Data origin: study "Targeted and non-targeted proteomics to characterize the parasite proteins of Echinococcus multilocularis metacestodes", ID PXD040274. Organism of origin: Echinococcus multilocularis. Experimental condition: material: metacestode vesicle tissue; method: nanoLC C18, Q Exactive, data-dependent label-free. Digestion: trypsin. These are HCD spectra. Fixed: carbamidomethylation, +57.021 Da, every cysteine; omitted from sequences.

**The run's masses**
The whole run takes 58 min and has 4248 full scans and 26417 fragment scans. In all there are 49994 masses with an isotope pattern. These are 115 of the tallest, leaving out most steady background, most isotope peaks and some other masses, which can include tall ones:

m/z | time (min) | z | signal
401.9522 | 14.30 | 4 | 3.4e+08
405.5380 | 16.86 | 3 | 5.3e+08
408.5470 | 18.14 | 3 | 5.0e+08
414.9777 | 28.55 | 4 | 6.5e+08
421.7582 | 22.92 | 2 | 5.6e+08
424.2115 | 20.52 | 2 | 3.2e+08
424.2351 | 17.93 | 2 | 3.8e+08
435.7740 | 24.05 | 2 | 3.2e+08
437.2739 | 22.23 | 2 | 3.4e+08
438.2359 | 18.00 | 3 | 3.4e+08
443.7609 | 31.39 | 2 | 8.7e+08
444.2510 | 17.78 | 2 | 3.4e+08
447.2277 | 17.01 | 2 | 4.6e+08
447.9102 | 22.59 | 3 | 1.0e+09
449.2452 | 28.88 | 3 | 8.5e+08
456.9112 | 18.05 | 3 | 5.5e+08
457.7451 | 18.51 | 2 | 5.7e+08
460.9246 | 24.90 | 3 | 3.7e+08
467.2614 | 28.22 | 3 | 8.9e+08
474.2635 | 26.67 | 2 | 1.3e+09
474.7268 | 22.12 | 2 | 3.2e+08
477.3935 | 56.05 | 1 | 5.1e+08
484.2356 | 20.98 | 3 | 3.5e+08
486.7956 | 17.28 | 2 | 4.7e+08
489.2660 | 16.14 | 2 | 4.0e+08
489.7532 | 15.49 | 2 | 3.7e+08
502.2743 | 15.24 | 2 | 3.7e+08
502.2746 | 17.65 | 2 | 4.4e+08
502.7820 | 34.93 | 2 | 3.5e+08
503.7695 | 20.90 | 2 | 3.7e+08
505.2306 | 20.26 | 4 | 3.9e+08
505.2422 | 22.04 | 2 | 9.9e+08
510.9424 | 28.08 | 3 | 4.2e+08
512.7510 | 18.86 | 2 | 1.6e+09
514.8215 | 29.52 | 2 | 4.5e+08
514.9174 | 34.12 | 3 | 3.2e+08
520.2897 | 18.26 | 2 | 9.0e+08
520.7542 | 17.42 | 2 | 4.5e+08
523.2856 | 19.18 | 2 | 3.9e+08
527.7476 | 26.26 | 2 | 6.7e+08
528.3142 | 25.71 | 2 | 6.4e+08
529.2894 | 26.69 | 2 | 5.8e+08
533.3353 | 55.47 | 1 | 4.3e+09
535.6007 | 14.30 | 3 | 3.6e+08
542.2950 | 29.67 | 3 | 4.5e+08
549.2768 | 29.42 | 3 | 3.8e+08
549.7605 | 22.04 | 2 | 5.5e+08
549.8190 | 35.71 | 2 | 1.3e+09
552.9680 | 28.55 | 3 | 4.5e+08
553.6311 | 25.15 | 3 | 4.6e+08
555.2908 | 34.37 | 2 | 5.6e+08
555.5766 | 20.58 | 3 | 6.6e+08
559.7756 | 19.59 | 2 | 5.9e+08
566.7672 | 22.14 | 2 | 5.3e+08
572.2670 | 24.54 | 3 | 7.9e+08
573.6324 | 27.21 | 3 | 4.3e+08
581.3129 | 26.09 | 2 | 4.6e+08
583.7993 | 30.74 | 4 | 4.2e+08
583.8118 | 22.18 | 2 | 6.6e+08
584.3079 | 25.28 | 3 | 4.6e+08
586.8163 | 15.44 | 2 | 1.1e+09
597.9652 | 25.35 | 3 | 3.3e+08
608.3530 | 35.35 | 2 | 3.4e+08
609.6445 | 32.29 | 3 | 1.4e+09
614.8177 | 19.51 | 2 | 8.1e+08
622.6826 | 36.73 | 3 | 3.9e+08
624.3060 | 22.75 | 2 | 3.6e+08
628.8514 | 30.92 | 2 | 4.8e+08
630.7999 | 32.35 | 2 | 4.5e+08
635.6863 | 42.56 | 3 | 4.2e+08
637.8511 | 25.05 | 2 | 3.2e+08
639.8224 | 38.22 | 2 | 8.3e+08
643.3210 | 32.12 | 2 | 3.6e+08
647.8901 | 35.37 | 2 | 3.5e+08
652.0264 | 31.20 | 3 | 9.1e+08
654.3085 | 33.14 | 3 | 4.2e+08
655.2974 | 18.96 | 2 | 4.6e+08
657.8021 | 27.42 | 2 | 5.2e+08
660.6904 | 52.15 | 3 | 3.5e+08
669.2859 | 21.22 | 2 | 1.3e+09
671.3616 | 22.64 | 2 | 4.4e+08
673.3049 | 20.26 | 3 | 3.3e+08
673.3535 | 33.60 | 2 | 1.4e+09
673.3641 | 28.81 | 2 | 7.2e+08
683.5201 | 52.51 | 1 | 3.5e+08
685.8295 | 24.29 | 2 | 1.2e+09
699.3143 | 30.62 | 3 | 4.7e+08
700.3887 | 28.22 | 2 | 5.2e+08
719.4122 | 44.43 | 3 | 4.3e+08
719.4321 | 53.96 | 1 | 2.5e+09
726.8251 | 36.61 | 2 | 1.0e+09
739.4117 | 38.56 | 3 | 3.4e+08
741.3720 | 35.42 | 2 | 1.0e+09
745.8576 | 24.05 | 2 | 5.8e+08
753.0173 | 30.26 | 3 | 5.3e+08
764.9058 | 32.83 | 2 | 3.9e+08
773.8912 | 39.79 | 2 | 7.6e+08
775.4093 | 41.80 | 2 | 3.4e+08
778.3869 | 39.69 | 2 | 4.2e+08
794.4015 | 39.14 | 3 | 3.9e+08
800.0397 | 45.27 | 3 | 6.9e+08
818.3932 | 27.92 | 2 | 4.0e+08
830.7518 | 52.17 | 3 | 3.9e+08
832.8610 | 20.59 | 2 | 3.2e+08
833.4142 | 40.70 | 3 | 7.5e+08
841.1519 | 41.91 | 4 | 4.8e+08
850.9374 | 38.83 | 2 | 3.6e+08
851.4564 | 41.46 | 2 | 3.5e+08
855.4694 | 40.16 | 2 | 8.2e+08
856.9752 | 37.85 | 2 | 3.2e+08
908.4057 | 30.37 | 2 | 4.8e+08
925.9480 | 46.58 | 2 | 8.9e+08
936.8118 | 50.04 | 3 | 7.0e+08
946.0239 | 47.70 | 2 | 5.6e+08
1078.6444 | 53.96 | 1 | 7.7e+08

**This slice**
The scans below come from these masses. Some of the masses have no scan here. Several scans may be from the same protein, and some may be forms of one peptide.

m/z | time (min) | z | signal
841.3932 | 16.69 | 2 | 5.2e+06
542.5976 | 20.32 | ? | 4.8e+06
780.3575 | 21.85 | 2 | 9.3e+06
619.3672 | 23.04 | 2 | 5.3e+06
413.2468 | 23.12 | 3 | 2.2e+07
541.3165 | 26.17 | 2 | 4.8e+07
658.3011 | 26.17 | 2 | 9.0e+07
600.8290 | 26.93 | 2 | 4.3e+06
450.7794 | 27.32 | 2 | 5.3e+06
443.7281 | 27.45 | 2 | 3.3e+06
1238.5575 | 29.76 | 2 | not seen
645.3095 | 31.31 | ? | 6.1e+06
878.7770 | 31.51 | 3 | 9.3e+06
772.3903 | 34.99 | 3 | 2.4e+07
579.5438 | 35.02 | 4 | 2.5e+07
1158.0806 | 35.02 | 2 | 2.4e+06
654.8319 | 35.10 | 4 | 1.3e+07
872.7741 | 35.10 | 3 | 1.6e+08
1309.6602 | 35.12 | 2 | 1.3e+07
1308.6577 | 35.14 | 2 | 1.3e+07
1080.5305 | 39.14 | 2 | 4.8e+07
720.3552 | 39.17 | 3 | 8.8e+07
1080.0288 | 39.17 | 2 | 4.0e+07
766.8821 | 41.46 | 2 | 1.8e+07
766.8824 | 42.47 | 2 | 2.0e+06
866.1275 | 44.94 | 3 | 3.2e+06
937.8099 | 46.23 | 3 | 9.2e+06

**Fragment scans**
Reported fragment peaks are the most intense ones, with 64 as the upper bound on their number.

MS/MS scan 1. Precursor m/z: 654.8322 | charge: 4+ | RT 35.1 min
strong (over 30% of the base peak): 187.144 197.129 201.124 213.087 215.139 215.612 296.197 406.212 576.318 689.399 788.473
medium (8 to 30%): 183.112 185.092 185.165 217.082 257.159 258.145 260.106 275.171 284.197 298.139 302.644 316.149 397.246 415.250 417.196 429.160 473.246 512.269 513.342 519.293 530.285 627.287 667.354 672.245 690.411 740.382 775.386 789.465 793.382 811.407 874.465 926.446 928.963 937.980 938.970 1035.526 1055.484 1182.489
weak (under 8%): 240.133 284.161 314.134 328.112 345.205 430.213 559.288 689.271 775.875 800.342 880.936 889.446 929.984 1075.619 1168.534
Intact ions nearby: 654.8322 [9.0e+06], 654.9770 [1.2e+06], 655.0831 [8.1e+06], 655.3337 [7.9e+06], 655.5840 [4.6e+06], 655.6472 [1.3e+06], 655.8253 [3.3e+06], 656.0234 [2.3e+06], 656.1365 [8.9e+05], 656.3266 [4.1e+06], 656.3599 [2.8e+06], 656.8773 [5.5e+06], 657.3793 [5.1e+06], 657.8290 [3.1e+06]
Best candidate: ITVTDPDPTDDQDKSTVVIGLMQK
Certainty: very strong
Fragment annotation: 183.112 [internal-TV-H2O], 185.092 [internal-DP-CO], 187.144 [a2], 197.129 [b2-H2O], 201.124 [internal-TV], 213.087 [internal-DP], 215.139 [b2], 217.082 [internal-TD], 257.159 [y2-H2O], 258.145 [y2-NH3], 260.106 [internal-MQ], 275.171 [y2], 284.197 [internal-IGL], 296.197 [b3-H2O], 298.139 [internal-VTD-H2O], 314.134 [internal-TDP], 316.149 [internal-VTD], 328.112 [internal-DPD], 345.205 [y6++], 397.246 [b4-H2O], 406.212 [y3], 415.250 [b4], 417.196 [internal-TVTD], 429.160 [internal-TDPD], 430.213 [internal-GLMQ], 512.269 [b5-H2O], 519.293 [y4], 530.285 [b5], 559.288 [y5-NH3], 576.318 [y5], 672.245 [internal-PTDDQD], 689.399 [y6], 788.473 [y7], 880.936 [y16-NH3++], 889.446 [y16++], 928.963 [y17-H2O++], 937.980 [y17++], 1035.526 [y19-NH3++], 1055.484 [b10], 1075.619 [y10]

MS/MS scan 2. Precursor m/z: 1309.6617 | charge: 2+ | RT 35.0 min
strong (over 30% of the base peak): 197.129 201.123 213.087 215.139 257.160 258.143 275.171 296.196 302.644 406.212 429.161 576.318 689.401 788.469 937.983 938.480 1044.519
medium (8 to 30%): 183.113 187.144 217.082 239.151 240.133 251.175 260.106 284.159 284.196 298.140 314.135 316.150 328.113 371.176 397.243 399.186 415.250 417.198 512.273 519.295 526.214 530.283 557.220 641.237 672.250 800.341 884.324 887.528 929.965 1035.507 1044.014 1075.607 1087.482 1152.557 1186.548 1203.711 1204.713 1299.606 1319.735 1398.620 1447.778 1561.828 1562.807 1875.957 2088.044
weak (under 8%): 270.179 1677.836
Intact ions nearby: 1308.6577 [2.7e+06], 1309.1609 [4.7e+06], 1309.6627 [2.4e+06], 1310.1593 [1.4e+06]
Best candidate: ITVTDPDPTDDQ[+0.9840]DKSTVVIGLMQK isolated at M+1
Certainty: moderate
Other contenders: ITVTDPDPTDDQDKSTVVIGLMQK isolated at M+2, very weak
The 1 Da shift has two readings: isotope or deamidation.
Fragment annotation (best match): 183.113 [internal-TV-H2O], 187.144 [a2], 197.129 [b2-H2O], 201.123 [internal-TV], 213.087 [internal-DP], 215.139 [b2], 217.082 [internal-TD], 257.160 [y2-H2O], 258.143 [y2-NH3], 260.106 [internal-MQ], 270.179 [internal-VIG], 275.171 [y2], 284.196 [internal-IGL], 296.196 [b3-H2O], 298.140 [internal-VTD-H2O], 314.135 [internal-TDP], 316.150 [internal-VTD], 328.113 [internal-DPD], 397.243 [b4-H2O], 406.212 [y3], 415.250 [b4], 417.198 [internal-TVTD], 429.161 [internal-TDPD], 512.273 [b5-H2O], 519.295 [y4], 526.214 [internal-PDPTD], 530.283 [b5], 576.318 [y5], 641.237 [internal-PDPTDD], 689.401 [y6], 788.469 [y7], 929.965 [y17-NH3++], 938.480 [y17++], 1035.507 [y19-H2O++], 1044.519 [y19++], 1075.607 [y10], 1152.557 [y21++], 1203.711 [y11], 1204.713 [y11 M+1], 1447.778 [y13], 1562.807 [y14], 1677.836 [y15]

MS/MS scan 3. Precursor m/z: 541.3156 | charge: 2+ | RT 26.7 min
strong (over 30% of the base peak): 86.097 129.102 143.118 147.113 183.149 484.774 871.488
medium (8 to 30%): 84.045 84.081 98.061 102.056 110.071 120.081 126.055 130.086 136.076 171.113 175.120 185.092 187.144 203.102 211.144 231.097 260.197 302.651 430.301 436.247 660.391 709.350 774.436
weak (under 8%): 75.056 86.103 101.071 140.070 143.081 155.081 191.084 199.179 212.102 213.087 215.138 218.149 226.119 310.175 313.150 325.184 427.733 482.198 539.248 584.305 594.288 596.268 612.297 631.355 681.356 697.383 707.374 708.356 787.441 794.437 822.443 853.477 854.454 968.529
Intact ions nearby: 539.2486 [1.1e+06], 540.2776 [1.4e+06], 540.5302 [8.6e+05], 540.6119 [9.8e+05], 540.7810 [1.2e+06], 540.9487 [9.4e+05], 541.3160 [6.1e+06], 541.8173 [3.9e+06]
Best candidate: IPPNTEGLLK
Certainty: very strong
Fragment annotation: 84.045 [Imm-E-H2O], 84.081 [Imm-K-NH3], 86.097 [Imm-L/I], 102.056 [Imm-E], 129.102 [y1-H2O], 130.086 [y1-NH3], 143.118 [internal-GL-CO], 147.113 [y1], 171.113 [internal-GL], 183.149 [a2], 203.102 [internal-TE-CO], 211.144 [b2], 212.102 [internal-PN], 213.087 [internal-TE-H2O], 231.097 [internal-TE], 260.197 [y2], 313.150 [internal-PNT], 427.733 [y8-NH3++], 430.301 [y4], 436.247 [y8++], 484.774 [y9++], 539.248 [internal-PPNTE], 596.268 [internal-PPNTEG], 612.297 [internal-PNTEGL], 660.391 [y6], 681.356 [a7], 709.350 [b7], 774.436 [y7], 794.437 [a8], 822.443 [b8], 853.477 [y8-H2O], 854.454 [y8-NH3], 871.488 [y8]

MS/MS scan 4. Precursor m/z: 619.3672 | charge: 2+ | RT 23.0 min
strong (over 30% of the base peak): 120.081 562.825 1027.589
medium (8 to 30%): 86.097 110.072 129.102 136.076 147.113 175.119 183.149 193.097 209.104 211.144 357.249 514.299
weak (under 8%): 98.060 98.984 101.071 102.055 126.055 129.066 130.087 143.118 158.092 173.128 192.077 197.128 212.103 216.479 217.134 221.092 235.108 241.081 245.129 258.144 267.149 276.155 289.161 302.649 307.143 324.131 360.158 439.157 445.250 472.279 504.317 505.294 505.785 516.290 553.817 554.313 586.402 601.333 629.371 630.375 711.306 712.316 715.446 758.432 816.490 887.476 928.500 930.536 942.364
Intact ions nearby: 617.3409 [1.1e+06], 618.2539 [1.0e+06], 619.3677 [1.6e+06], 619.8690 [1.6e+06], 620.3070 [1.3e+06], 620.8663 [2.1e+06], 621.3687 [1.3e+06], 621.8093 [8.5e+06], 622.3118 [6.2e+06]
Compared with scan 3, this peptide measures about 156.10 Da heavier. The peaks in common include that scan's b2. Shifted by that mass, divided by the ion's charge: that scan's y4 to 586.402 (y5 here), y6 to 816.490 (y7 here), y7 to 930.536 (y8 here), y8 to 1027.589 (y9 here), y8++ to 514.299 (y9++ here).
Best candidate: IPPNTEGLLKR
Certainty: very strong
Fragment annotation: 86.097 [Imm-L/I], 102.055 [Imm-E], 158.092 [y1-NH3], 175.119 [y1], 183.149 [a2], 211.144 [b2], 212.103 [internal-PN], 505.294 [y9-H2O++], 505.785 [y9-NH3++], 514.299 [y9++], 553.817 [y10-H2O++], 554.313 [y10-NH3++], 562.825 [y10++], 586.402 [y5], 715.446 [y6], 816.490 [y7], 930.536 [y8], 1027.589 [y9]

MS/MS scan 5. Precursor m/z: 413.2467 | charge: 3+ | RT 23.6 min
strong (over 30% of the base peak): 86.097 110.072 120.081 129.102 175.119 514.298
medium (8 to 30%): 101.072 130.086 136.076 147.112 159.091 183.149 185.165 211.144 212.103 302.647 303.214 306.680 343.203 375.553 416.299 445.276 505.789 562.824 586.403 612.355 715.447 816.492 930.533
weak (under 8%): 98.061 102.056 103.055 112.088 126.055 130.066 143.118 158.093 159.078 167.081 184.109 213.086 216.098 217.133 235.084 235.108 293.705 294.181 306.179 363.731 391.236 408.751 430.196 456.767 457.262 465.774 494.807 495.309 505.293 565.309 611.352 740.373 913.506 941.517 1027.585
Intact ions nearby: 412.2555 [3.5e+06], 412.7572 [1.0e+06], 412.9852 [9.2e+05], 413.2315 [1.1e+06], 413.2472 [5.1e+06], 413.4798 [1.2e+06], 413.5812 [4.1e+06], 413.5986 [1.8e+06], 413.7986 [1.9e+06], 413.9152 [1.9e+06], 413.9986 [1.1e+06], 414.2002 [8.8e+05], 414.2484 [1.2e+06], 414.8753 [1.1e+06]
The same neutral mass as scan 4, at another charge. Recurring here: that scan's y1, y5, y6, y7, y8, y9, y9++ and y10++.
Best candidate: IPPNTEGLLKR
Certainty: very strong
Fragment annotation: 86.097 [Imm-L/I], 102.056 [Imm-E], 112.088 [Imm-R-NH3], 158.093 [y1-NH3], 175.119 [y1], 183.149 [a2], 184.109 [internal-PN-CO], 211.144 [b2], 212.103 [internal-PN], 216.098 [internal-NT], 293.705 [y5++], 303.214 [y2], 343.203 [y9+++], 375.553 [y10+++], 408.751 [y7++], 416.299 [y3], 456.767 [y8-H2O++], 457.262 [y8-NH3++], 465.774 [y8++], 505.293 [y9-H2O++], 505.789 [y9-NH3++], 514.298 [y9++], 562.824 [y10++], 586.403 [y5], 715.447 [y6], 816.492 [y7], 913.506 [y8-NH3], 930.533 [y8], 1027.585 [y9]

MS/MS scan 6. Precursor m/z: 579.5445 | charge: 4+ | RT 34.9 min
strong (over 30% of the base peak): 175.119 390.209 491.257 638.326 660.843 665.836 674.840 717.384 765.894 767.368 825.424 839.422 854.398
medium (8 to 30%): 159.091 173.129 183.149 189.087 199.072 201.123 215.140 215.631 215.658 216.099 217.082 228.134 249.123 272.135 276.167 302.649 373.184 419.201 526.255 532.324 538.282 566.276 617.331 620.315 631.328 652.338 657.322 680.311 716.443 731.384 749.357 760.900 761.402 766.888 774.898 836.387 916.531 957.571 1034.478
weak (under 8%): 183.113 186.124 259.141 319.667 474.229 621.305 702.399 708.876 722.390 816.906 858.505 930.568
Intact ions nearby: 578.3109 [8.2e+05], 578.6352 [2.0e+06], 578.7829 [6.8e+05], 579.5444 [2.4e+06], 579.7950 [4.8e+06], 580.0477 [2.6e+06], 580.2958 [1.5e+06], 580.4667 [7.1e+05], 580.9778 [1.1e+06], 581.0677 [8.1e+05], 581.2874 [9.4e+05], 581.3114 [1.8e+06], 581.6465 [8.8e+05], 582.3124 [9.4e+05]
Best candidate: RDFFNTNRPISISEFTNTR
Certainty: very strong
Fragment annotation: 173.129 [internal-IS-CO], 175.119 [y1], 183.113 [internal-IS-H2O], 189.087 [internal-SE-CO], 199.072 [internal-SE-H2O], 201.123 [internal-IS], 216.099 [internal-NT], 217.082 [internal-SE], 249.123 [internal-FT], 259.141 [y2-NH3], 272.135 [b2], 276.167 [y2], 319.667 [y5++], 373.184 [y3-NH3], 390.209 [y3], 419.201 [b3], 474.229 [y4-NH3], 491.257 [y4], 526.255 [b8++], 566.276 [b4], 620.315 [y5-H2O], 621.305 [y5-NH3], 631.328 [b10++], 638.326 [y5], 665.836 [b11-H2O++], 674.840 [b11++], 680.311 [b5], 731.384 [b12++], 749.357 [y6-H2O], 765.894 [b13-H2O++], 767.368 [y6], 774.898 [b13++], 836.387 [y7-H2O], 839.422 [b14++], 854.398 [y7], 1034.478 [b8-NH3]

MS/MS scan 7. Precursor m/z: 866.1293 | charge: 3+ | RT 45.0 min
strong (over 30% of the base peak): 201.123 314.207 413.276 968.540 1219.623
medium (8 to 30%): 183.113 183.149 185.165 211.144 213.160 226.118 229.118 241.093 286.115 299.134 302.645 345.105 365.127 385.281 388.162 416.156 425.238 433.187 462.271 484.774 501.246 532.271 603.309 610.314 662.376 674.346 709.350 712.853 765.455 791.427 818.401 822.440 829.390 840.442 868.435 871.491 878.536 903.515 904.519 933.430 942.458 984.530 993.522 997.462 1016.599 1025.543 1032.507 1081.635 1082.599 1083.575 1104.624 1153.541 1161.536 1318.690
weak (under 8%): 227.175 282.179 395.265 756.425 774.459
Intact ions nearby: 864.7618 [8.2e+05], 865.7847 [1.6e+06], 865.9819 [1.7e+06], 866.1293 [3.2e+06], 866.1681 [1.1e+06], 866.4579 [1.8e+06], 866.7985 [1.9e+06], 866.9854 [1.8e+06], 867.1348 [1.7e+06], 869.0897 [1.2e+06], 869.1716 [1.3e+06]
Best candidate: GGGNFLTIGFCVYKIPPNTEGLLK isolated at M+1
Certainty: strong
Fragment annotation: 286.115 [b4], 365.127 [internal-GFC], 413.276 [y4-NH3], 416.156 [b5-NH3], 433.187 [b5], 484.774 [y9++], 756.425 [y7-H2O], 871.491 [y8], 968.540 [y9], 1025.543 [y18++], 1081.635 [y10]

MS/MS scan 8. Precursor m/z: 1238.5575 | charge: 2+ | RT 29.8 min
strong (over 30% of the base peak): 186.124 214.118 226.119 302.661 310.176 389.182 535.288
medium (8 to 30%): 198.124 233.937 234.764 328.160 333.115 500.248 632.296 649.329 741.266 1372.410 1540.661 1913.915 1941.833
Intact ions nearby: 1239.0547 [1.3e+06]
Best candidate: NVNAGGCANFRDTYWTNPQYK
Certainty: strong
Fragment annotation: 186.124 [a2], 198.124 [internal-PQ-CO], 214.118 [b2], 226.119 [internal-PQ], 310.176 [y2], 328.160 [b3], 389.182 [internal-PQY], 535.288 [y4], 649.329 [y5], 1540.661 [b14], 1941.833 [b17]

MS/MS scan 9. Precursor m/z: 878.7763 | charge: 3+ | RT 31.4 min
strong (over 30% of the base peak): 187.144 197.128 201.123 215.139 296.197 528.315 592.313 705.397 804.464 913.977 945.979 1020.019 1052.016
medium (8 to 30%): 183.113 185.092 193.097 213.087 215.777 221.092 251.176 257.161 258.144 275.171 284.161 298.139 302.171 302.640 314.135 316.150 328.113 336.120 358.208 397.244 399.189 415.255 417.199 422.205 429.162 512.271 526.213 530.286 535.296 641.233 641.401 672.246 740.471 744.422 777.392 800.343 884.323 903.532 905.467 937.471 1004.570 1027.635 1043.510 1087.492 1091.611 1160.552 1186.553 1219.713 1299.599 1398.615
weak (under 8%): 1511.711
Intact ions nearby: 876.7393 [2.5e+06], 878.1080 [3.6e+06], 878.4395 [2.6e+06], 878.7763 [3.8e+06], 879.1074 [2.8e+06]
Best candidate: ITVTDPDPTDDQDKSTVVIGLM[+15.9949]QK isolated at M+2
Certainty: very strong
Fragment annotation: 183.113 [internal-TV-H2O], 185.092 [internal-DP-CO], 187.144 [a2], 197.128 [b2-H2O], 201.123 [internal-TV], 213.087 [internal-DP], 215.139 [b2], 257.161 [y2-H2O], 258.144 [y2-NH3], 275.171 [y2], 284.161 [internal-TVT-H2O], 296.197 [b3-H2O], 298.139 [internal-VTD-H2O], 302.171 [internal-TVT], 314.135 [internal-TDP], 316.150 [internal-VTD], 328.113 [internal-DPD], 358.208 [y3-CH4SO], 397.244 [b4-H2O], 415.255 [b4], 417.199 [internal-TVTD], 422.205 [y3], 429.162 [internal-TDPD], 512.271 [b5-H2O], 526.213 [internal-PDPTD], 528.315 [y5-CH4SO], 530.286 [b5], 535.296 [y4], 592.313 [y5], 641.401 [y6-CH4SO], 672.246 [internal-PTDDQD], 705.397 [y6], 740.471 [y7-CH4SO], 804.464 [y7], 903.532 [y8], 913.977 [y17-CH4SO++], 937.471 [y17-NH3++], 945.979 [y17++], 1004.570 [y9], 1020.019 [y19-CH4SO++], 1043.510 [y19-NH3++], 1052.016 [y19++], 1091.611 [y10], 1219.713 [y11]

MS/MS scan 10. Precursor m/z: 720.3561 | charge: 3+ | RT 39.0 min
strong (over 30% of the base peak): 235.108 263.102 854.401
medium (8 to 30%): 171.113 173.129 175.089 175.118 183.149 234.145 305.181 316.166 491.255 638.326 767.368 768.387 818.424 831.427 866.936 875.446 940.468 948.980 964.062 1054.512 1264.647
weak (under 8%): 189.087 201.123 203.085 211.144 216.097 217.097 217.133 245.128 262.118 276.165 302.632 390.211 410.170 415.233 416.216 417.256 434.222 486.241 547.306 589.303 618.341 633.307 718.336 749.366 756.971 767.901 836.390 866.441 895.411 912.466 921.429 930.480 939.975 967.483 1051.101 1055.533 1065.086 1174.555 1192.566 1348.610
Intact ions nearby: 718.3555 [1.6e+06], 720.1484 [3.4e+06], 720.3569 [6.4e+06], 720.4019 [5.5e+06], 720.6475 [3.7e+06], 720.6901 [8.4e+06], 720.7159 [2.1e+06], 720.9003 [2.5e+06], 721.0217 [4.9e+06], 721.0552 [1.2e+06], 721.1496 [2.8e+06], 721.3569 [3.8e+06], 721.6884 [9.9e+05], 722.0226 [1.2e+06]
Compared with scan 6, this peptide measures about 156.10 Da lighter. Recurring here: that scan's y1, y2, y3, y4, y5, y6 and y7. Shifted by that mass: scan 6's b3 to 263.102 (b2 here), b4 to 410.170 (b3 here).
Best candidate: DFFNTNRPISISEFTNTR
Certainty: very strong
Fragment annotation: 173.129 [internal-IS-CO], 175.118 [y1], 183.149 [internal-PI-CO], 201.123 [internal-IS], 211.144 [internal-PI], 216.097 [internal-NT], 235.108 [a2], 262.118 [internal-FN], 263.102 [b2], 276.165 [y2], 390.211 [y3], 410.170 [b3], 486.241 [internal-NTNR], 491.255 [y4], 638.326 [y5], 767.368 [y6], 767.901 [y13++], 818.424 [y14++], 836.390 [y7-H2O], 854.401 [y7], 866.441 [y15-H2O++], 866.936 [y15-NH3++], 875.446 [y15++], 895.411 [b7], 939.975 [y16-H2O++], 940.468 [y16-NH3++], 948.980 [y16++], 967.483 [y8], 1054.512 [y9], 1174.555 [b10-H2O], 1192.566 [b10], 1264.647 [y11]

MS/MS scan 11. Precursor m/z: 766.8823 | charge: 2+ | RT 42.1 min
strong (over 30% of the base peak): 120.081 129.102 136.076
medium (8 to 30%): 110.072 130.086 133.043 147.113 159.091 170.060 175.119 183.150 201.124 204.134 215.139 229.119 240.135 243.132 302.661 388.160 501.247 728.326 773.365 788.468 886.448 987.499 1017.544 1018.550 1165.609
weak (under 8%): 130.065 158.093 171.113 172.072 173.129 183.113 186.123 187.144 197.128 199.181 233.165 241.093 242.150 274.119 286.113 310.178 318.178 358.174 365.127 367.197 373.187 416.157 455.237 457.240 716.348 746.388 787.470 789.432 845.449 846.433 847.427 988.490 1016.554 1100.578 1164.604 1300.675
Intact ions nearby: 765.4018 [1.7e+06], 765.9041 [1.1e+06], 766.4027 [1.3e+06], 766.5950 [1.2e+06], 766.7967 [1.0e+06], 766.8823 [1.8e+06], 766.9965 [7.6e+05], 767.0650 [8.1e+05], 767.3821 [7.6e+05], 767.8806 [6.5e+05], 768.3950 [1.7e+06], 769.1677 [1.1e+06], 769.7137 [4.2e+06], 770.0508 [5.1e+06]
Best candidate: GGGNFLTIGFCVYK
Certainty: very strong
Fragment annotation: 120.081 [Imm-F], 129.102 [y1-H2O], 130.086 [y1-NH3], 133.043 [Imm-C(cam)], 136.076 [Imm-Y], 147.113 [y1], 172.072 [b3], 286.113 [b4], 310.178 [y2], 318.178 [internal-IGF], 365.127 [internal-GFC], 416.157 [b5-NH3], 716.348 [y5], 773.365 [y6], 886.448 [y7], 987.499 [y8], 1100.578 [y9]

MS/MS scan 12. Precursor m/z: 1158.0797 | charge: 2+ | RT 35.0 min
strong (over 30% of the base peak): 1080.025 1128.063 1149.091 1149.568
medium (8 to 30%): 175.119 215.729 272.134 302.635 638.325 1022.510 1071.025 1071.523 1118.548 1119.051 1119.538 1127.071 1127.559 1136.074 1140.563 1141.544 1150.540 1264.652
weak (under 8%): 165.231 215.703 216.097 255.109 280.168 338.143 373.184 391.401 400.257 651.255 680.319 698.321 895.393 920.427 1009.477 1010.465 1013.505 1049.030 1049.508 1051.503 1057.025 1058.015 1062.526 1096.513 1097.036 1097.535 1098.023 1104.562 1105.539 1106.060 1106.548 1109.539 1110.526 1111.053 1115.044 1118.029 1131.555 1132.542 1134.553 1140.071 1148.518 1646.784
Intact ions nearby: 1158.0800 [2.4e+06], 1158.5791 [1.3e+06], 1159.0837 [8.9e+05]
The same neutral mass as scan 6, at another charge and at about the same time. The peaks in common include scan 6's b2, b5, y1 and y5.
Best candidate: RDFFNTNRPISISEFTNTR
Certainty: strong
Fragment annotation: 175.119 [y1], 216.097 [internal-NT], 255.109 [b2-NH3], 272.134 [b2], 373.184 [y3-NH3], 638.325 [y5], 680.319 [b5], 895.393 [b7], 1013.505 [y17-H2O++], 1022.510 [y17++], 1051.503 [b8], 1071.025 [b18++], 1071.523 [y18-NH3++], 1080.025 [y18++], 1149.568 [parent-NH3++], 1264.652 [y11]

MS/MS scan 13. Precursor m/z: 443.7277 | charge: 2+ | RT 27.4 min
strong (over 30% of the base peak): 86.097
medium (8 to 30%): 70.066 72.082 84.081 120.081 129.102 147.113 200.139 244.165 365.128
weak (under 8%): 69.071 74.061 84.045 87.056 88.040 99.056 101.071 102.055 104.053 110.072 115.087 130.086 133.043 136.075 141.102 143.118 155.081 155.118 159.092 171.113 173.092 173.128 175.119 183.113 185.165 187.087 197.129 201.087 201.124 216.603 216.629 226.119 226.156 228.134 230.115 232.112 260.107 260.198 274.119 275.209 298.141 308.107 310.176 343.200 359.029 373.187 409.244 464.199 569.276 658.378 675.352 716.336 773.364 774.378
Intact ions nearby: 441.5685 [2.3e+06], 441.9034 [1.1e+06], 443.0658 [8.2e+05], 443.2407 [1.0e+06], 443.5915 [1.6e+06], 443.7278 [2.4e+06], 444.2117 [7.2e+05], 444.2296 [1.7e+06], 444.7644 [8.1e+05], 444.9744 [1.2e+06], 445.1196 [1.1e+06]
Against scan 11, this peptide measures about 646.31 Da lighter. Shared peaks include scan 11's y1, y2, y5 and y6.
Best candidate: IGFCVYK
Certainty: strong
Fragment annotation: 72.082 [Imm-V], 84.081 [Imm-K-NH3], 86.097 [Imm-L/I], 120.081 [Imm-F], 129.102 [y1-H2O], 130.086 [y1-NH3], 133.043 [Imm-C(cam)], 136.075 [Imm-Y], 143.118 [a2], 147.113 [y1], 171.113 [b2], 232.112 [internal-CV-CO], 260.107 [internal-CV], 308.107 [internal-FC], 310.176 [y2], 365.128 [internal-GFC], 409.244 [y3], 464.199 [internal-GFCV], 569.276 [y4], 716.336 [y5], 773.364 [y6]

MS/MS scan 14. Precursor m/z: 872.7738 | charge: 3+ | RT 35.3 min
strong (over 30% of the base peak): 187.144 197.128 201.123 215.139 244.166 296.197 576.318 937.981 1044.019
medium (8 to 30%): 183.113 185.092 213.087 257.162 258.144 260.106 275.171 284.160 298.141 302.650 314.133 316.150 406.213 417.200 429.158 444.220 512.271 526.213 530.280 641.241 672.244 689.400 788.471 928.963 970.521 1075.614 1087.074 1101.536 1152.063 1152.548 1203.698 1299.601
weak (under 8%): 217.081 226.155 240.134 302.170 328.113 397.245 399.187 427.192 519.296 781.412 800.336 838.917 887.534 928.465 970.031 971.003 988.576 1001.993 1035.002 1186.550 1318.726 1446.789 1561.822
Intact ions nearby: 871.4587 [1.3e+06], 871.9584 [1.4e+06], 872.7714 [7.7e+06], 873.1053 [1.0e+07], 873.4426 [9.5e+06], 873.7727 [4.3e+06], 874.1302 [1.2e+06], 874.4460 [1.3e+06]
The same neutral mass as scan 1, at another charge and at about the same time. The peaks in common include scan 1's y2, y3, y4, y5, y6, y7, y10 and y17++.
Best candidate: ITVTDPDPTDDQDKSTVVIGLMQK
Certainty: very strong
Fragment annotation: 183.113 [internal-TV-H2O], 185.092 [internal-DP-CO], 187.144 [a2], 197.128 [b2-H2O], 201.123 [internal-TV], 213.087 [internal-DP], 215.139 [b2], 217.081 [internal-TD], 257.162 [y2-H2O], 258.144 [y2-NH3], 260.106 [internal-MQ], 275.171 [y2], 284.160 [internal-TVT-H2O], 296.197 [b3-H2O], 298.141 [internal-VTD-H2O], 302.170 [internal-TVT], 314.133 [internal-TDP], 316.150 [internal-VTD], 328.113 [internal-DPD], 397.245 [b4-H2O], 406.213 [y3], 417.200 [internal-TVTD], 429.158 [internal-TDPD], 512.271 [b5-H2O], 519.296 [y4], 526.213 [internal-PDPTD], 530.280 [b5], 576.318 [y5], 641.241 [internal-PDPTDD], 672.244 [internal-PTDDQD], 689.400 [y6], 781.412 [y14++], 788.471 [y7], 838.917 [y15++], 887.534 [y8], 928.963 [y17-H2O++], 937.981 [y17++], 988.576 [y9], 1035.002 [y19-H2O++], 1044.019 [y19++], 1075.614 [y10], 1101.536 [y20++], 1152.063 [y21++], 1203.698 [y11], 1318.726 [y12], 1446.789 [y13], 1561.822 [y14]

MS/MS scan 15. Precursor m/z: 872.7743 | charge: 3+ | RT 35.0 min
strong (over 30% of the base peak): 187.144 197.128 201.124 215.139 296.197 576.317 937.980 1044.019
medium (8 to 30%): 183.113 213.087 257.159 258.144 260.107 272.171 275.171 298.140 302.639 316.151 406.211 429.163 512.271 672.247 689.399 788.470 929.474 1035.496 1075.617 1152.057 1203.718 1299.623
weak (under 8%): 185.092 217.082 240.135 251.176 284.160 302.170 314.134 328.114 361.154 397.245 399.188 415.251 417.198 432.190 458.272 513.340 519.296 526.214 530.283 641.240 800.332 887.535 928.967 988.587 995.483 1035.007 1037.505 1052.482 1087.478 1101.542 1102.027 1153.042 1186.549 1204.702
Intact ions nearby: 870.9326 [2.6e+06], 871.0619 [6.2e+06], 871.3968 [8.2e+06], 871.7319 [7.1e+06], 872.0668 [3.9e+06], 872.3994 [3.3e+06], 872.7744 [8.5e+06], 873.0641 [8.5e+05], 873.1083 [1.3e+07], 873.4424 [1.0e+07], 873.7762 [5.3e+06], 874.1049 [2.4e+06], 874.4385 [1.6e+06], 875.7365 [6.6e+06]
Same neutral mass as scan 1, in a different charge state and at about the same time. The peaks in common include scan 1's y2, y3, y4, y5, y6, y7, y10 and y17++.
Best candidate: ITVTDPDPTDDQDKSTVVIGLMQK
Certainty: very strong
Fragment annotation: 183.113 [internal-TV-H2O], 185.092 [internal-DP-CO], 187.144 [a2], 197.128 [b2-H2O], 201.124 [internal-TV], 213.087 [internal-DP], 215.139 [b2], 217.082 [internal-TD], 257.159 [y2-H2O], 258.144 [y2-NH3], 260.107 [internal-MQ], 275.171 [y2], 284.160 [internal-TVT-H2O], 296.197 [b3-H2O], 298.140 [internal-VTD-H2O], 302.170 [internal-TVT], 314.134 [internal-TDP], 316.151 [internal-VTD], 328.114 [internal-DPD], 397.245 [b4-H2O], 406.211 [y3], 415.251 [b4], 417.198 [internal-TVTD], 429.163 [internal-TDPD], 512.271 [b5-H2O], 519.296 [y4], 526.214 [internal-PDPTD], 530.283 [b5], 576.317 [y5], 641.240 [internal-PDPTDD], 672.247 [internal-PTDDQD], 689.399 [y6], 788.470 [y7], 887.535 [y8], 928.967 [y17-H2O++], 929.474 [y17-NH3++], 937.980 [y17++], 988.587 [y9], 995.483 [y18++], 1035.007 [y19-H2O++], 1035.496 [y19-NH3++], 1044.019 [y19++], 1075.617 [y10], 1101.542 [y20++], 1152.057 [y21++], 1203.718 [y11]

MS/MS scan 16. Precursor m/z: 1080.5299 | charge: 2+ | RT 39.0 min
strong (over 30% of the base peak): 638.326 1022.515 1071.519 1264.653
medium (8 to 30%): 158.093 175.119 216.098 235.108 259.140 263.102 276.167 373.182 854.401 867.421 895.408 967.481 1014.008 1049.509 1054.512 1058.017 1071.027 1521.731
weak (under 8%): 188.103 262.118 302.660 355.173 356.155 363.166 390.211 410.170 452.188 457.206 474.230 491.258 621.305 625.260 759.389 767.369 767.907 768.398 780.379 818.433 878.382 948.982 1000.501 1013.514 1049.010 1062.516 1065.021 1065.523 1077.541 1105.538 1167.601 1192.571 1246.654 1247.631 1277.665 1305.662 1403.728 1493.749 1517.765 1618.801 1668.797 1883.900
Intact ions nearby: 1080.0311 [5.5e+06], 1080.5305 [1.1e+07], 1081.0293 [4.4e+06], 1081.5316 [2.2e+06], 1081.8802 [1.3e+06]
Best candidate: DFFNTNRPISISEFTNTR isolated at M+1
Certainty: very strong
Fragment annotation: 158.093 [y1-NH3], 175.119 [y1], 188.103 [internal-NT-CO], 216.098 [internal-NT], 235.108 [a2], 259.140 [y2-NH3], 262.118 [internal-FN], 263.102 [b2], 276.167 [y2], 363.166 [internal-FNT], 373.182 [y3-NH3], 390.211 [y3], 410.170 [b3], 474.230 [y4-NH3], 491.258 [y4], 621.305 [y5-NH3], 625.260 [b5], 638.326 [y5], 759.389 [y13-NH3++], 767.369 [y6], 767.907 [y13++], 818.433 [y14++], 854.401 [y7], 878.382 [b7-NH3], 895.408 [b7], 948.982 [y16++], 967.481 [y8], 1013.514 [y17-H2O++], 1014.008 [y17-NH3++], 1022.515 [y17++], 1054.512 [y9], 1071.027 [parent-H2O++], 1071.519 [parent-NH3++], 1077.541 [a9], 1105.538 [b9], 1167.601 [y10], 1192.571 [b10], 1246.654 [y11-H2O], 1247.631 [y11-NH3], 1264.653 [y11], 1277.665 [a11], 1305.662 [b11], 1403.728 [y12-NH3], 1517.765 [y13-NH3], 1521.731 [b13], 1618.801 [y14-NH3], 1668.797 [b14], 1883.900 [b16]

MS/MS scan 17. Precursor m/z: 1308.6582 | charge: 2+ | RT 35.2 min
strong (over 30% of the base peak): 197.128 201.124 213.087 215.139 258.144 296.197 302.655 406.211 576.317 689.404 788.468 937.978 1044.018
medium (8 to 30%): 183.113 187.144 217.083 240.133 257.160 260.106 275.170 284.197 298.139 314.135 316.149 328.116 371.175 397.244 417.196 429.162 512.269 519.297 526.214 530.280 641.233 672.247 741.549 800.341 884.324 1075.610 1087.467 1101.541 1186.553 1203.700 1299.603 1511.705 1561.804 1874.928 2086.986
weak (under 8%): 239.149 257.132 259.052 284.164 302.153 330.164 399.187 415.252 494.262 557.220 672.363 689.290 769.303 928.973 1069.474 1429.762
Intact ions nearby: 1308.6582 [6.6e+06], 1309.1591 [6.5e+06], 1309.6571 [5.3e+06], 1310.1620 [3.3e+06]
The same neutral mass as scan 15, at another charge and at about the same time. Shared peaks include scan 15's y5, y6, y7, y10, y11, y17++, y19++ and y20++.
Best candidate: ITVTDPDPTDDQDKSTVVIGLMQK
Certainty: very strong
Fragment annotation: 183.113 [internal-TV-H2O], 187.144 [a2], 197.128 [b2-H2O], 201.124 [internal-TV], 213.087 [internal-DP], 215.139 [b2], 217.083 [internal-TD], 257.160 [y2-H2O], 258.144 [y2-NH3], 260.106 [internal-MQ], 275.170 [y2], 284.197 [internal-IGL], 296.197 [b3-H2O], 298.139 [internal-VTD-H2O], 302.153 [internal-GLM], 314.135 [internal-TDP], 316.149 [internal-VTD], 328.116 [internal-DPD], 397.244 [b4-H2O], 406.211 [y3], 415.252 [b4], 417.196 [internal-TVTD], 429.162 [internal-TDPD], 512.269 [b5-H2O], 519.297 [y4], 526.214 [internal-PDPTD], 530.280 [b5], 557.220 [internal-PTDDQ], 576.317 [y5], 672.247 [internal-PTDDQD], 672.363 [y6-NH3], 689.404 [y6], 788.468 [y7], 928.973 [y17-H2O++], 937.978 [y17++], 1044.018 [y19++], 1075.610 [y10], 1101.541 [y20++], 1203.700 [y11], 1429.762 [y13-NH3], 1561.804 [y14], 1874.928 [y17]

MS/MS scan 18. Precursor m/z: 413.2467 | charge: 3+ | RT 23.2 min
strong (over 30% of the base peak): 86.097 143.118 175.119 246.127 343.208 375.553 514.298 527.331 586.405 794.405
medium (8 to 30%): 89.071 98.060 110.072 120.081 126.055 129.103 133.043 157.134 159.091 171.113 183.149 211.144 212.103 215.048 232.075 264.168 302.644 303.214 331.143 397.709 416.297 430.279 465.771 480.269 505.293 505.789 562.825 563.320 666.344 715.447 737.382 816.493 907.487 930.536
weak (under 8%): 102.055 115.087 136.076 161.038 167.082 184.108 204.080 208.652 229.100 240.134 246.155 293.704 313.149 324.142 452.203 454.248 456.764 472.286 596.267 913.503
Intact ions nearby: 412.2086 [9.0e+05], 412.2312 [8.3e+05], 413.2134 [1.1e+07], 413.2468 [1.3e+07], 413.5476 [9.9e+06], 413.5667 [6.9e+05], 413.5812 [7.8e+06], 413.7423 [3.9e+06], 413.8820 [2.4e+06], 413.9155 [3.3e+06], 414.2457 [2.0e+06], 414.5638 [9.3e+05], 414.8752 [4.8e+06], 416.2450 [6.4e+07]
The same precursor as scan 5 and at about the same time. Recurring here: that scan's y5++, y6, y7, y8, y8++, y9++, y10++ and y10+++.
Best candidate: IPPNTEGLLKR
Certainty: very strong
Fragment annotation: 86.097 [Imm-L/I], 102.055 [Imm-E], 175.119 [y1], 183.149 [a2], 208.652 [y3++], 211.144 [b2], 293.704 [y5++], 303.214 [y2], 313.149 [internal-PNT], 375.553 [y10+++], 416.297 [y3], 456.764 [y8-H2O++], 465.771 [y8++], 505.293 [y9-H2O++], 505.789 [y9-NH3++], 514.298 [y9++], 562.825 [y10++], 586.405 [y5], 596.267 [internal-PPNTEG], 715.447 [y6], 816.493 [y7], 913.503 [y8-NH3], 930.536 [y8]
Probable second peptide in the scan: VACIGAWHPAR/3 at m/z 413.21, with 171.113 [b2], 246.155 [y2], 331.143 [b3], 343.208 [y3], 480.269 [y4], 666.344 [y5], 737.382 [y6], 794.405 [y7], 907.487 [y8]

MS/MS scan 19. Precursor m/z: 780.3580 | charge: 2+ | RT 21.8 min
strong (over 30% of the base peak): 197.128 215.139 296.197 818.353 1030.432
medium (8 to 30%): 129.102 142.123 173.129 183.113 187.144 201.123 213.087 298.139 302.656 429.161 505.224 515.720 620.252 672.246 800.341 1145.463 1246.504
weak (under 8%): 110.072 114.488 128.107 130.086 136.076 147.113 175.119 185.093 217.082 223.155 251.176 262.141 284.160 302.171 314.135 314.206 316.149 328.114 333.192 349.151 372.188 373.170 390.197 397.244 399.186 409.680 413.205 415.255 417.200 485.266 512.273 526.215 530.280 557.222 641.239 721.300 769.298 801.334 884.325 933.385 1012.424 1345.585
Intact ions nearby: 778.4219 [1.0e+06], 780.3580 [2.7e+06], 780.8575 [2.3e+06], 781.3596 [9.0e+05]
Relative to scan 14, this peptide measures about 1056.60 Da lighter. Recurring here: scan 14's b2 and b5. Moved by the same mass, divided by the ion's charge: that scan's y13 to 390.197 (y3 here), y14 to 505.224 (y4 here), y17++ to 409.680 (y7++ here), y19++ to 515.720 (y9++ here).
Best candidate: ITVTDPDPTDDQDK
Certainty: very strong
Fragment annotation: 129.102 [y1-H2O], 130.086 [y1-NH3], 147.113 [y1], 173.129 [internal-TV-CO], 183.113 [internal-TV-H2O], 185.093 [internal-DP-CO], 187.144 [a2], 197.128 [b2-H2O], 201.123 [internal-TV], 213.087 [internal-DP], 215.139 [b2], 217.082 [internal-TD], 262.141 [y2], 284.160 [internal-TVT-H2O], 296.197 [b3-H2O], 298.139 [internal-VTD-H2O], 302.171 [internal-TVT], 314.135 [internal-TDP], 314.206 [b3], 316.149 [internal-VTD], 328.114 [internal-DPD], 372.188 [y3-H2O], 373.170 [y3-NH3], 390.197 [y3], 397.244 [b4-H2O], 409.680 [y7++], 413.205 [internal-VTDP], 415.255 [b4], 417.200 [internal-TVTD], 429.161 [internal-TDPD], 505.224 [y4], 512.273 [b5-H2O], 515.720 [y9++], 526.215 [internal-PDPTD], 530.280 [b5], 557.222 [internal-PTDDQ], 620.252 [y5], 641.239 [internal-PDPTDD], 672.246 [internal-PTDDQD], 721.300 [y6], 800.341 [y7-H2O], 801.334 [y7-NH3], 818.353 [y7], 933.385 [y8], 1012.424 [y9-H2O], 1030.432 [y9], 1145.463 [y10], 1246.504 [y11], 1345.585 [y12]

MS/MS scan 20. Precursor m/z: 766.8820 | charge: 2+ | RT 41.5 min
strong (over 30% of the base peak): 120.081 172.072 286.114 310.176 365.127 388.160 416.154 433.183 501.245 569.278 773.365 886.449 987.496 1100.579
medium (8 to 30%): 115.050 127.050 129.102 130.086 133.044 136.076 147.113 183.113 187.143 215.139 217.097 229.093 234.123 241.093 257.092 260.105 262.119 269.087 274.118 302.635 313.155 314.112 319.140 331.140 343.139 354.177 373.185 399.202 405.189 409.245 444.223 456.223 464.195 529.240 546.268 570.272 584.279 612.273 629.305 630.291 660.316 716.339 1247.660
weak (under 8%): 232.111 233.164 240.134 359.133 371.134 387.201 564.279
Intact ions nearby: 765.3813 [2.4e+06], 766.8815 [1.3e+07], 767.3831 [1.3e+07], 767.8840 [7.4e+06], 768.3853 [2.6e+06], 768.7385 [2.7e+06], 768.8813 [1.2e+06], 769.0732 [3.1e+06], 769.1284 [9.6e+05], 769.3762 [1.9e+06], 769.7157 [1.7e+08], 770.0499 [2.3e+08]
The same precursor as scan 11. Shared peaks include that scan's b4, y1, y2, y5, y6, y7, y8 and y9.
Best candidate: GGGNFLTIGFCVYK
Certainty: very strong
Fragment annotation: 115.050 [b2], 120.081 [Imm-F], 129.102 [y1-H2O], 130.086 [y1-NH3], 133.044 [Imm-C(cam)], 136.076 [Imm-Y], 147.113 [y1], 172.072 [b3], 187.143 [internal-LT-CO], 215.139 [internal-LT], 229.093 [internal-GGN], 232.111 [internal-CV-CO], 234.123 [internal-NF-CO], 260.105 [internal-CV], 262.119 [internal-NF], 269.087 [b4-NH3], 286.114 [b4], 310.176 [y2], 319.140 [internal-GNF], 365.127 [internal-GFC], 405.189 [a5], 409.245 [y3], 416.154 [b5-NH3], 433.183 [b5], 464.195 [internal-GFCV], 529.240 [b6-NH3], 546.268 [b6], 569.278 [y4], 629.305 [b7-H2O], 630.291 [b7-NH3], 716.339 [y5], 773.365 [y6], 886.449 [y7], 987.496 [y8], 1100.579 [y9], 1247.660 [y10]

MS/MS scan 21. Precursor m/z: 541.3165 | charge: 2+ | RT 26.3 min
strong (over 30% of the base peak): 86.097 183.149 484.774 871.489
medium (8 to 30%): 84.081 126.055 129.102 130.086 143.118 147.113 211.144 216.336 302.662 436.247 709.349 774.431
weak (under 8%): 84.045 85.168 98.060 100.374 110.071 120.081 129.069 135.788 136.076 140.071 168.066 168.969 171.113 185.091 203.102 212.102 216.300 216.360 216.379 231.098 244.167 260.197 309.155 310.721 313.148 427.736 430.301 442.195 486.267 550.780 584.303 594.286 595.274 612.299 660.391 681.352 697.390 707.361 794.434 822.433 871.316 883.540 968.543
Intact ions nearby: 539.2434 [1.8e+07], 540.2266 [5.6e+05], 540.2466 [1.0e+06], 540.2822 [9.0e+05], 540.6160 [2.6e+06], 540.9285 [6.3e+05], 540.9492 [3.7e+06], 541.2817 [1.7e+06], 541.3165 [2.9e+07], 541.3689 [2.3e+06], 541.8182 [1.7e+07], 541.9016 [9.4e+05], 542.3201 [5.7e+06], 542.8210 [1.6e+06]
Same precursor as scan 3 and at about the same time. Shared peaks include scan 3's y1, y2, y4, y6, y7, y8, y8++ and y9++.
Best candidate: IPPNTEGLLK
Certainty: very strong
Fragment annotation: 84.045 [Imm-E-H2O], 84.081 [Imm-K-NH3], 86.097 [Imm-L/I], 129.102 [y1-H2O], 130.086 [y1-NH3], 143.118 [internal-GL-CO], 147.113 [y1], 171.113 [internal-GL], 183.149 [a2], 203.102 [internal-TE-CO], 211.144 [b2], 212.102 [internal-PN], 231.098 [internal-TE], 260.197 [y2], 309.155 [internal-PPN], 313.148 [internal-PNT], 427.736 [y8-NH3++], 430.301 [y4], 436.247 [y8++], 442.195 [internal-PNTE], 484.774 [y9++], 612.299 [internal-PNTEGL], 660.391 [y6], 681.352 [a7], 709.349 [b7], 774.431 [y7], 822.433 [b8], 871.489 [y8], 968.543 [y9]

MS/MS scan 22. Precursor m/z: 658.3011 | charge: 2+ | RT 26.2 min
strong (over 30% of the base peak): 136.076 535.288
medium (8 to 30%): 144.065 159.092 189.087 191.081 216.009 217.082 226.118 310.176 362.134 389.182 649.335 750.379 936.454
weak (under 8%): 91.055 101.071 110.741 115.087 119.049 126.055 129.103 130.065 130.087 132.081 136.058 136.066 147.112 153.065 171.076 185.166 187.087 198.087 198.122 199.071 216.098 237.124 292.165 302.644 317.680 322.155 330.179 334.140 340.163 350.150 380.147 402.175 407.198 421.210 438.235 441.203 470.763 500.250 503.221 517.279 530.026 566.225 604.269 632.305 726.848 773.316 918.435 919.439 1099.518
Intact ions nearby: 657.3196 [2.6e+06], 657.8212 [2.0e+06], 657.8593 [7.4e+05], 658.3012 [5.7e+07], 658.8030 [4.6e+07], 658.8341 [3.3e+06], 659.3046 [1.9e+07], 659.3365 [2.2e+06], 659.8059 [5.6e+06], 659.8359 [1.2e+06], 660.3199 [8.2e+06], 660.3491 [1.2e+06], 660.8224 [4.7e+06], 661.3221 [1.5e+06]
Compared with scan 8, this peptide measures about 1160.51 Da lighter. Shared peaks include that scan's y2, y4 and y5. Shifted by that mass: that scan's b14 to 380.147 (b3 here).
Best candidate: DTYWTNPQYK
Certainty: very strong
Fragment annotation: 101.071 [Imm-Q], 129.103 [y1-H2O], 130.087 [y1-NH3], 136.076 [Imm-Y], 147.112 [y1], 159.092 [Imm-W], 189.087 [a2], 198.087 [internal-TN-H2O], 198.122 [internal-PQ-CO], 199.071 [b2-H2O], 216.098 [internal-TN], 217.082 [b2], 226.118 [internal-PQ], 292.165 [y2-H2O], 310.176 [y2], 322.155 [internal-YW-CO], 340.163 [internal-NPQ], 350.150 [internal-YW], 362.134 [b3-H2O], 380.147 [b3], 389.182 [internal-PQY], 402.175 [internal-WTN], 421.210 [y3-NH3], 438.235 [y3], 517.279 [y4-H2O], 535.288 [y4], 566.225 [b4], 632.305 [y5-NH3], 649.335 [y5], 750.379 [y6], 919.439 [y7-NH3], 936.454 [y7], 1099.518 [y8]

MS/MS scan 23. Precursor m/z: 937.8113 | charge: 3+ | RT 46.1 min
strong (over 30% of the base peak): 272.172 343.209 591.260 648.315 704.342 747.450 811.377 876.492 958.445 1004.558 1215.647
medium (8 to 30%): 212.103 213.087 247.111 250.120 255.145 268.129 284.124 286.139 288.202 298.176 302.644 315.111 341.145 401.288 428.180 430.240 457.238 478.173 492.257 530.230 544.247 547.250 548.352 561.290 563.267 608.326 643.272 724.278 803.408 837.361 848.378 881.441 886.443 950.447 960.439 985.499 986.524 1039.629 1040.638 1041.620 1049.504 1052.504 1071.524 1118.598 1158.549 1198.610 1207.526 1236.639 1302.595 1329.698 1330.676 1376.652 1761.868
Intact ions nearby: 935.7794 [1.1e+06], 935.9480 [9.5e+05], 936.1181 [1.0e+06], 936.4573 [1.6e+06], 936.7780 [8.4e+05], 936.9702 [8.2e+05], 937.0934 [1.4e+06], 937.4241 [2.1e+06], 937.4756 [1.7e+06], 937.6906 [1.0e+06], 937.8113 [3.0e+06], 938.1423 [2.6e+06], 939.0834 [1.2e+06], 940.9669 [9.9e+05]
Best candidate: VM[+15.9949]PGCYLIVPSTFNPNQEAQFIIR isolated at M+1
Certainty: strong
Fragment annotation: 247.111 [b2], 268.129 [internal-PST-H2O], 286.139 [internal-PST], 288.202 [y2], 315.111 [internal-PGC], 401.288 [y3], 430.240 [y7-NH3++], 478.173 [internal-PGCY], 547.250 [internal-PSTFN], 548.352 [y4], 591.260 [internal-PGCYL], 608.326 [y10++], 704.342 [internal-PGCYLI], 724.278 [b6], 747.450 [y6], 837.361 [b7], 876.492 [y7], 881.441 [y15++], 886.443 [b8-CH4SO], 950.447 [b8], 1004.558 [y8], 1049.504 [b9], 1118.598 [y9], 1198.610 [y10-NH3], 1215.647 [y10], 1329.698 [y11], 1761.868 [y15]

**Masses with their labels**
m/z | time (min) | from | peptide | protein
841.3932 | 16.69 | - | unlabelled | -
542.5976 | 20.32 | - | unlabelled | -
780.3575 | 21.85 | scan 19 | ITVTDPDPTDDQDK | Calpain (A0A068YBR8)
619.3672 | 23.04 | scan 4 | IPPNTEGLLKR | Calpain (A0A068YBR8)
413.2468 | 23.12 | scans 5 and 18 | IPPNTEGLLKR | Calpain (A0A068YBR8)
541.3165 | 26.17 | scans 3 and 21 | IPPNTEGLLK | Calpain (A0A068YBR8)
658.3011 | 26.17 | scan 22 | DTYWTNPQYK | Calpain (A0A068YBR8)
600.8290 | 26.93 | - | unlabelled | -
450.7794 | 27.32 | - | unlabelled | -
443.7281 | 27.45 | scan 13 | IGFCVYK | Calpain (A0A068YBR8)
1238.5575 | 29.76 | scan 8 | NVNAGGCANFRDTYWTNPQYK | Calpain (A0A068YBR8)
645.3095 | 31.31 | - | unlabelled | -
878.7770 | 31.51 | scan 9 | ITVTDPDPTDDQDKSTVVIGLM[+15.9949]QK isolated at M+2 | Calpain (A0A068YBR8)
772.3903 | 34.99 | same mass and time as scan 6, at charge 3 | RDFFNTNRPISISEFTNTR | Calpain (A0A068YBR8)
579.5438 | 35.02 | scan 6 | RDFFNTNRPISISEFTNTR | Calpain (A0A068YBR8)
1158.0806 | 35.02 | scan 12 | RDFFNTNRPISISEFTNTR | Calpain (A0A068YBR8)
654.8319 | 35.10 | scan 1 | ITVTDPDPTDDQDKSTVVIGLMQK | Calpain (A0A068YBR8)
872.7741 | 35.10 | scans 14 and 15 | ITVTDPDPTDDQDKSTVVIGLMQK | Calpain (A0A068YBR8)
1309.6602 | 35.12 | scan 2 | ITVTDPDPTDDQ[+0.9840]DKSTVVIGLMQK isolated at M+1 (uncertain) | Calpain (A0A068YBR8)
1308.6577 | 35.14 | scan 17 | ITVTDPDPTDDQDKSTVVIGLMQK | Calpain (A0A068YBR8)
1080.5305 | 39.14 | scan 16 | DFFNTNRPISISEFTNTR isolated at M+1 | Calpain (A0A068YBR8)
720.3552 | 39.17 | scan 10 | DFFNTNRPISISEFTNTR | Calpain (A0A068YBR8)
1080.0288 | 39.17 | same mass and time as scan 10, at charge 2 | DFFNTNRPISISEFTNTR | Calpain (A0A068YBR8)
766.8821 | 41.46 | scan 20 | GGGNFLTIGFCVYK | Calpain (A0A068YBR8)
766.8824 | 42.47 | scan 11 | GGGNFLTIGFCVYK | Calpain (A0A068YBR8)
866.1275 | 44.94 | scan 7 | GGGNFLTIGFCVYKIPPNTEGLLK isolated at M+1 | Calpain (A0A068YBR8)
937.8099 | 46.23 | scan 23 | VM[+15.9949]PGCYLIVPSTFNPNQEAQFIIR isolated at M+1 | Calpain (A0A068YBR8)

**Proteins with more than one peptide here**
- Scans 1, 2, 3, 4, 5, 6, 7, 8, 9, 10, 11, 12, 13, 14, 15, 16, 17, 18, 19, 20, 21, 22 and 23: 12 peptides of Calpain (EmuJ_000719700, A0A068YBR8). These scans cover residues 420-464, 470-512 and 520-543 of its 754 residues.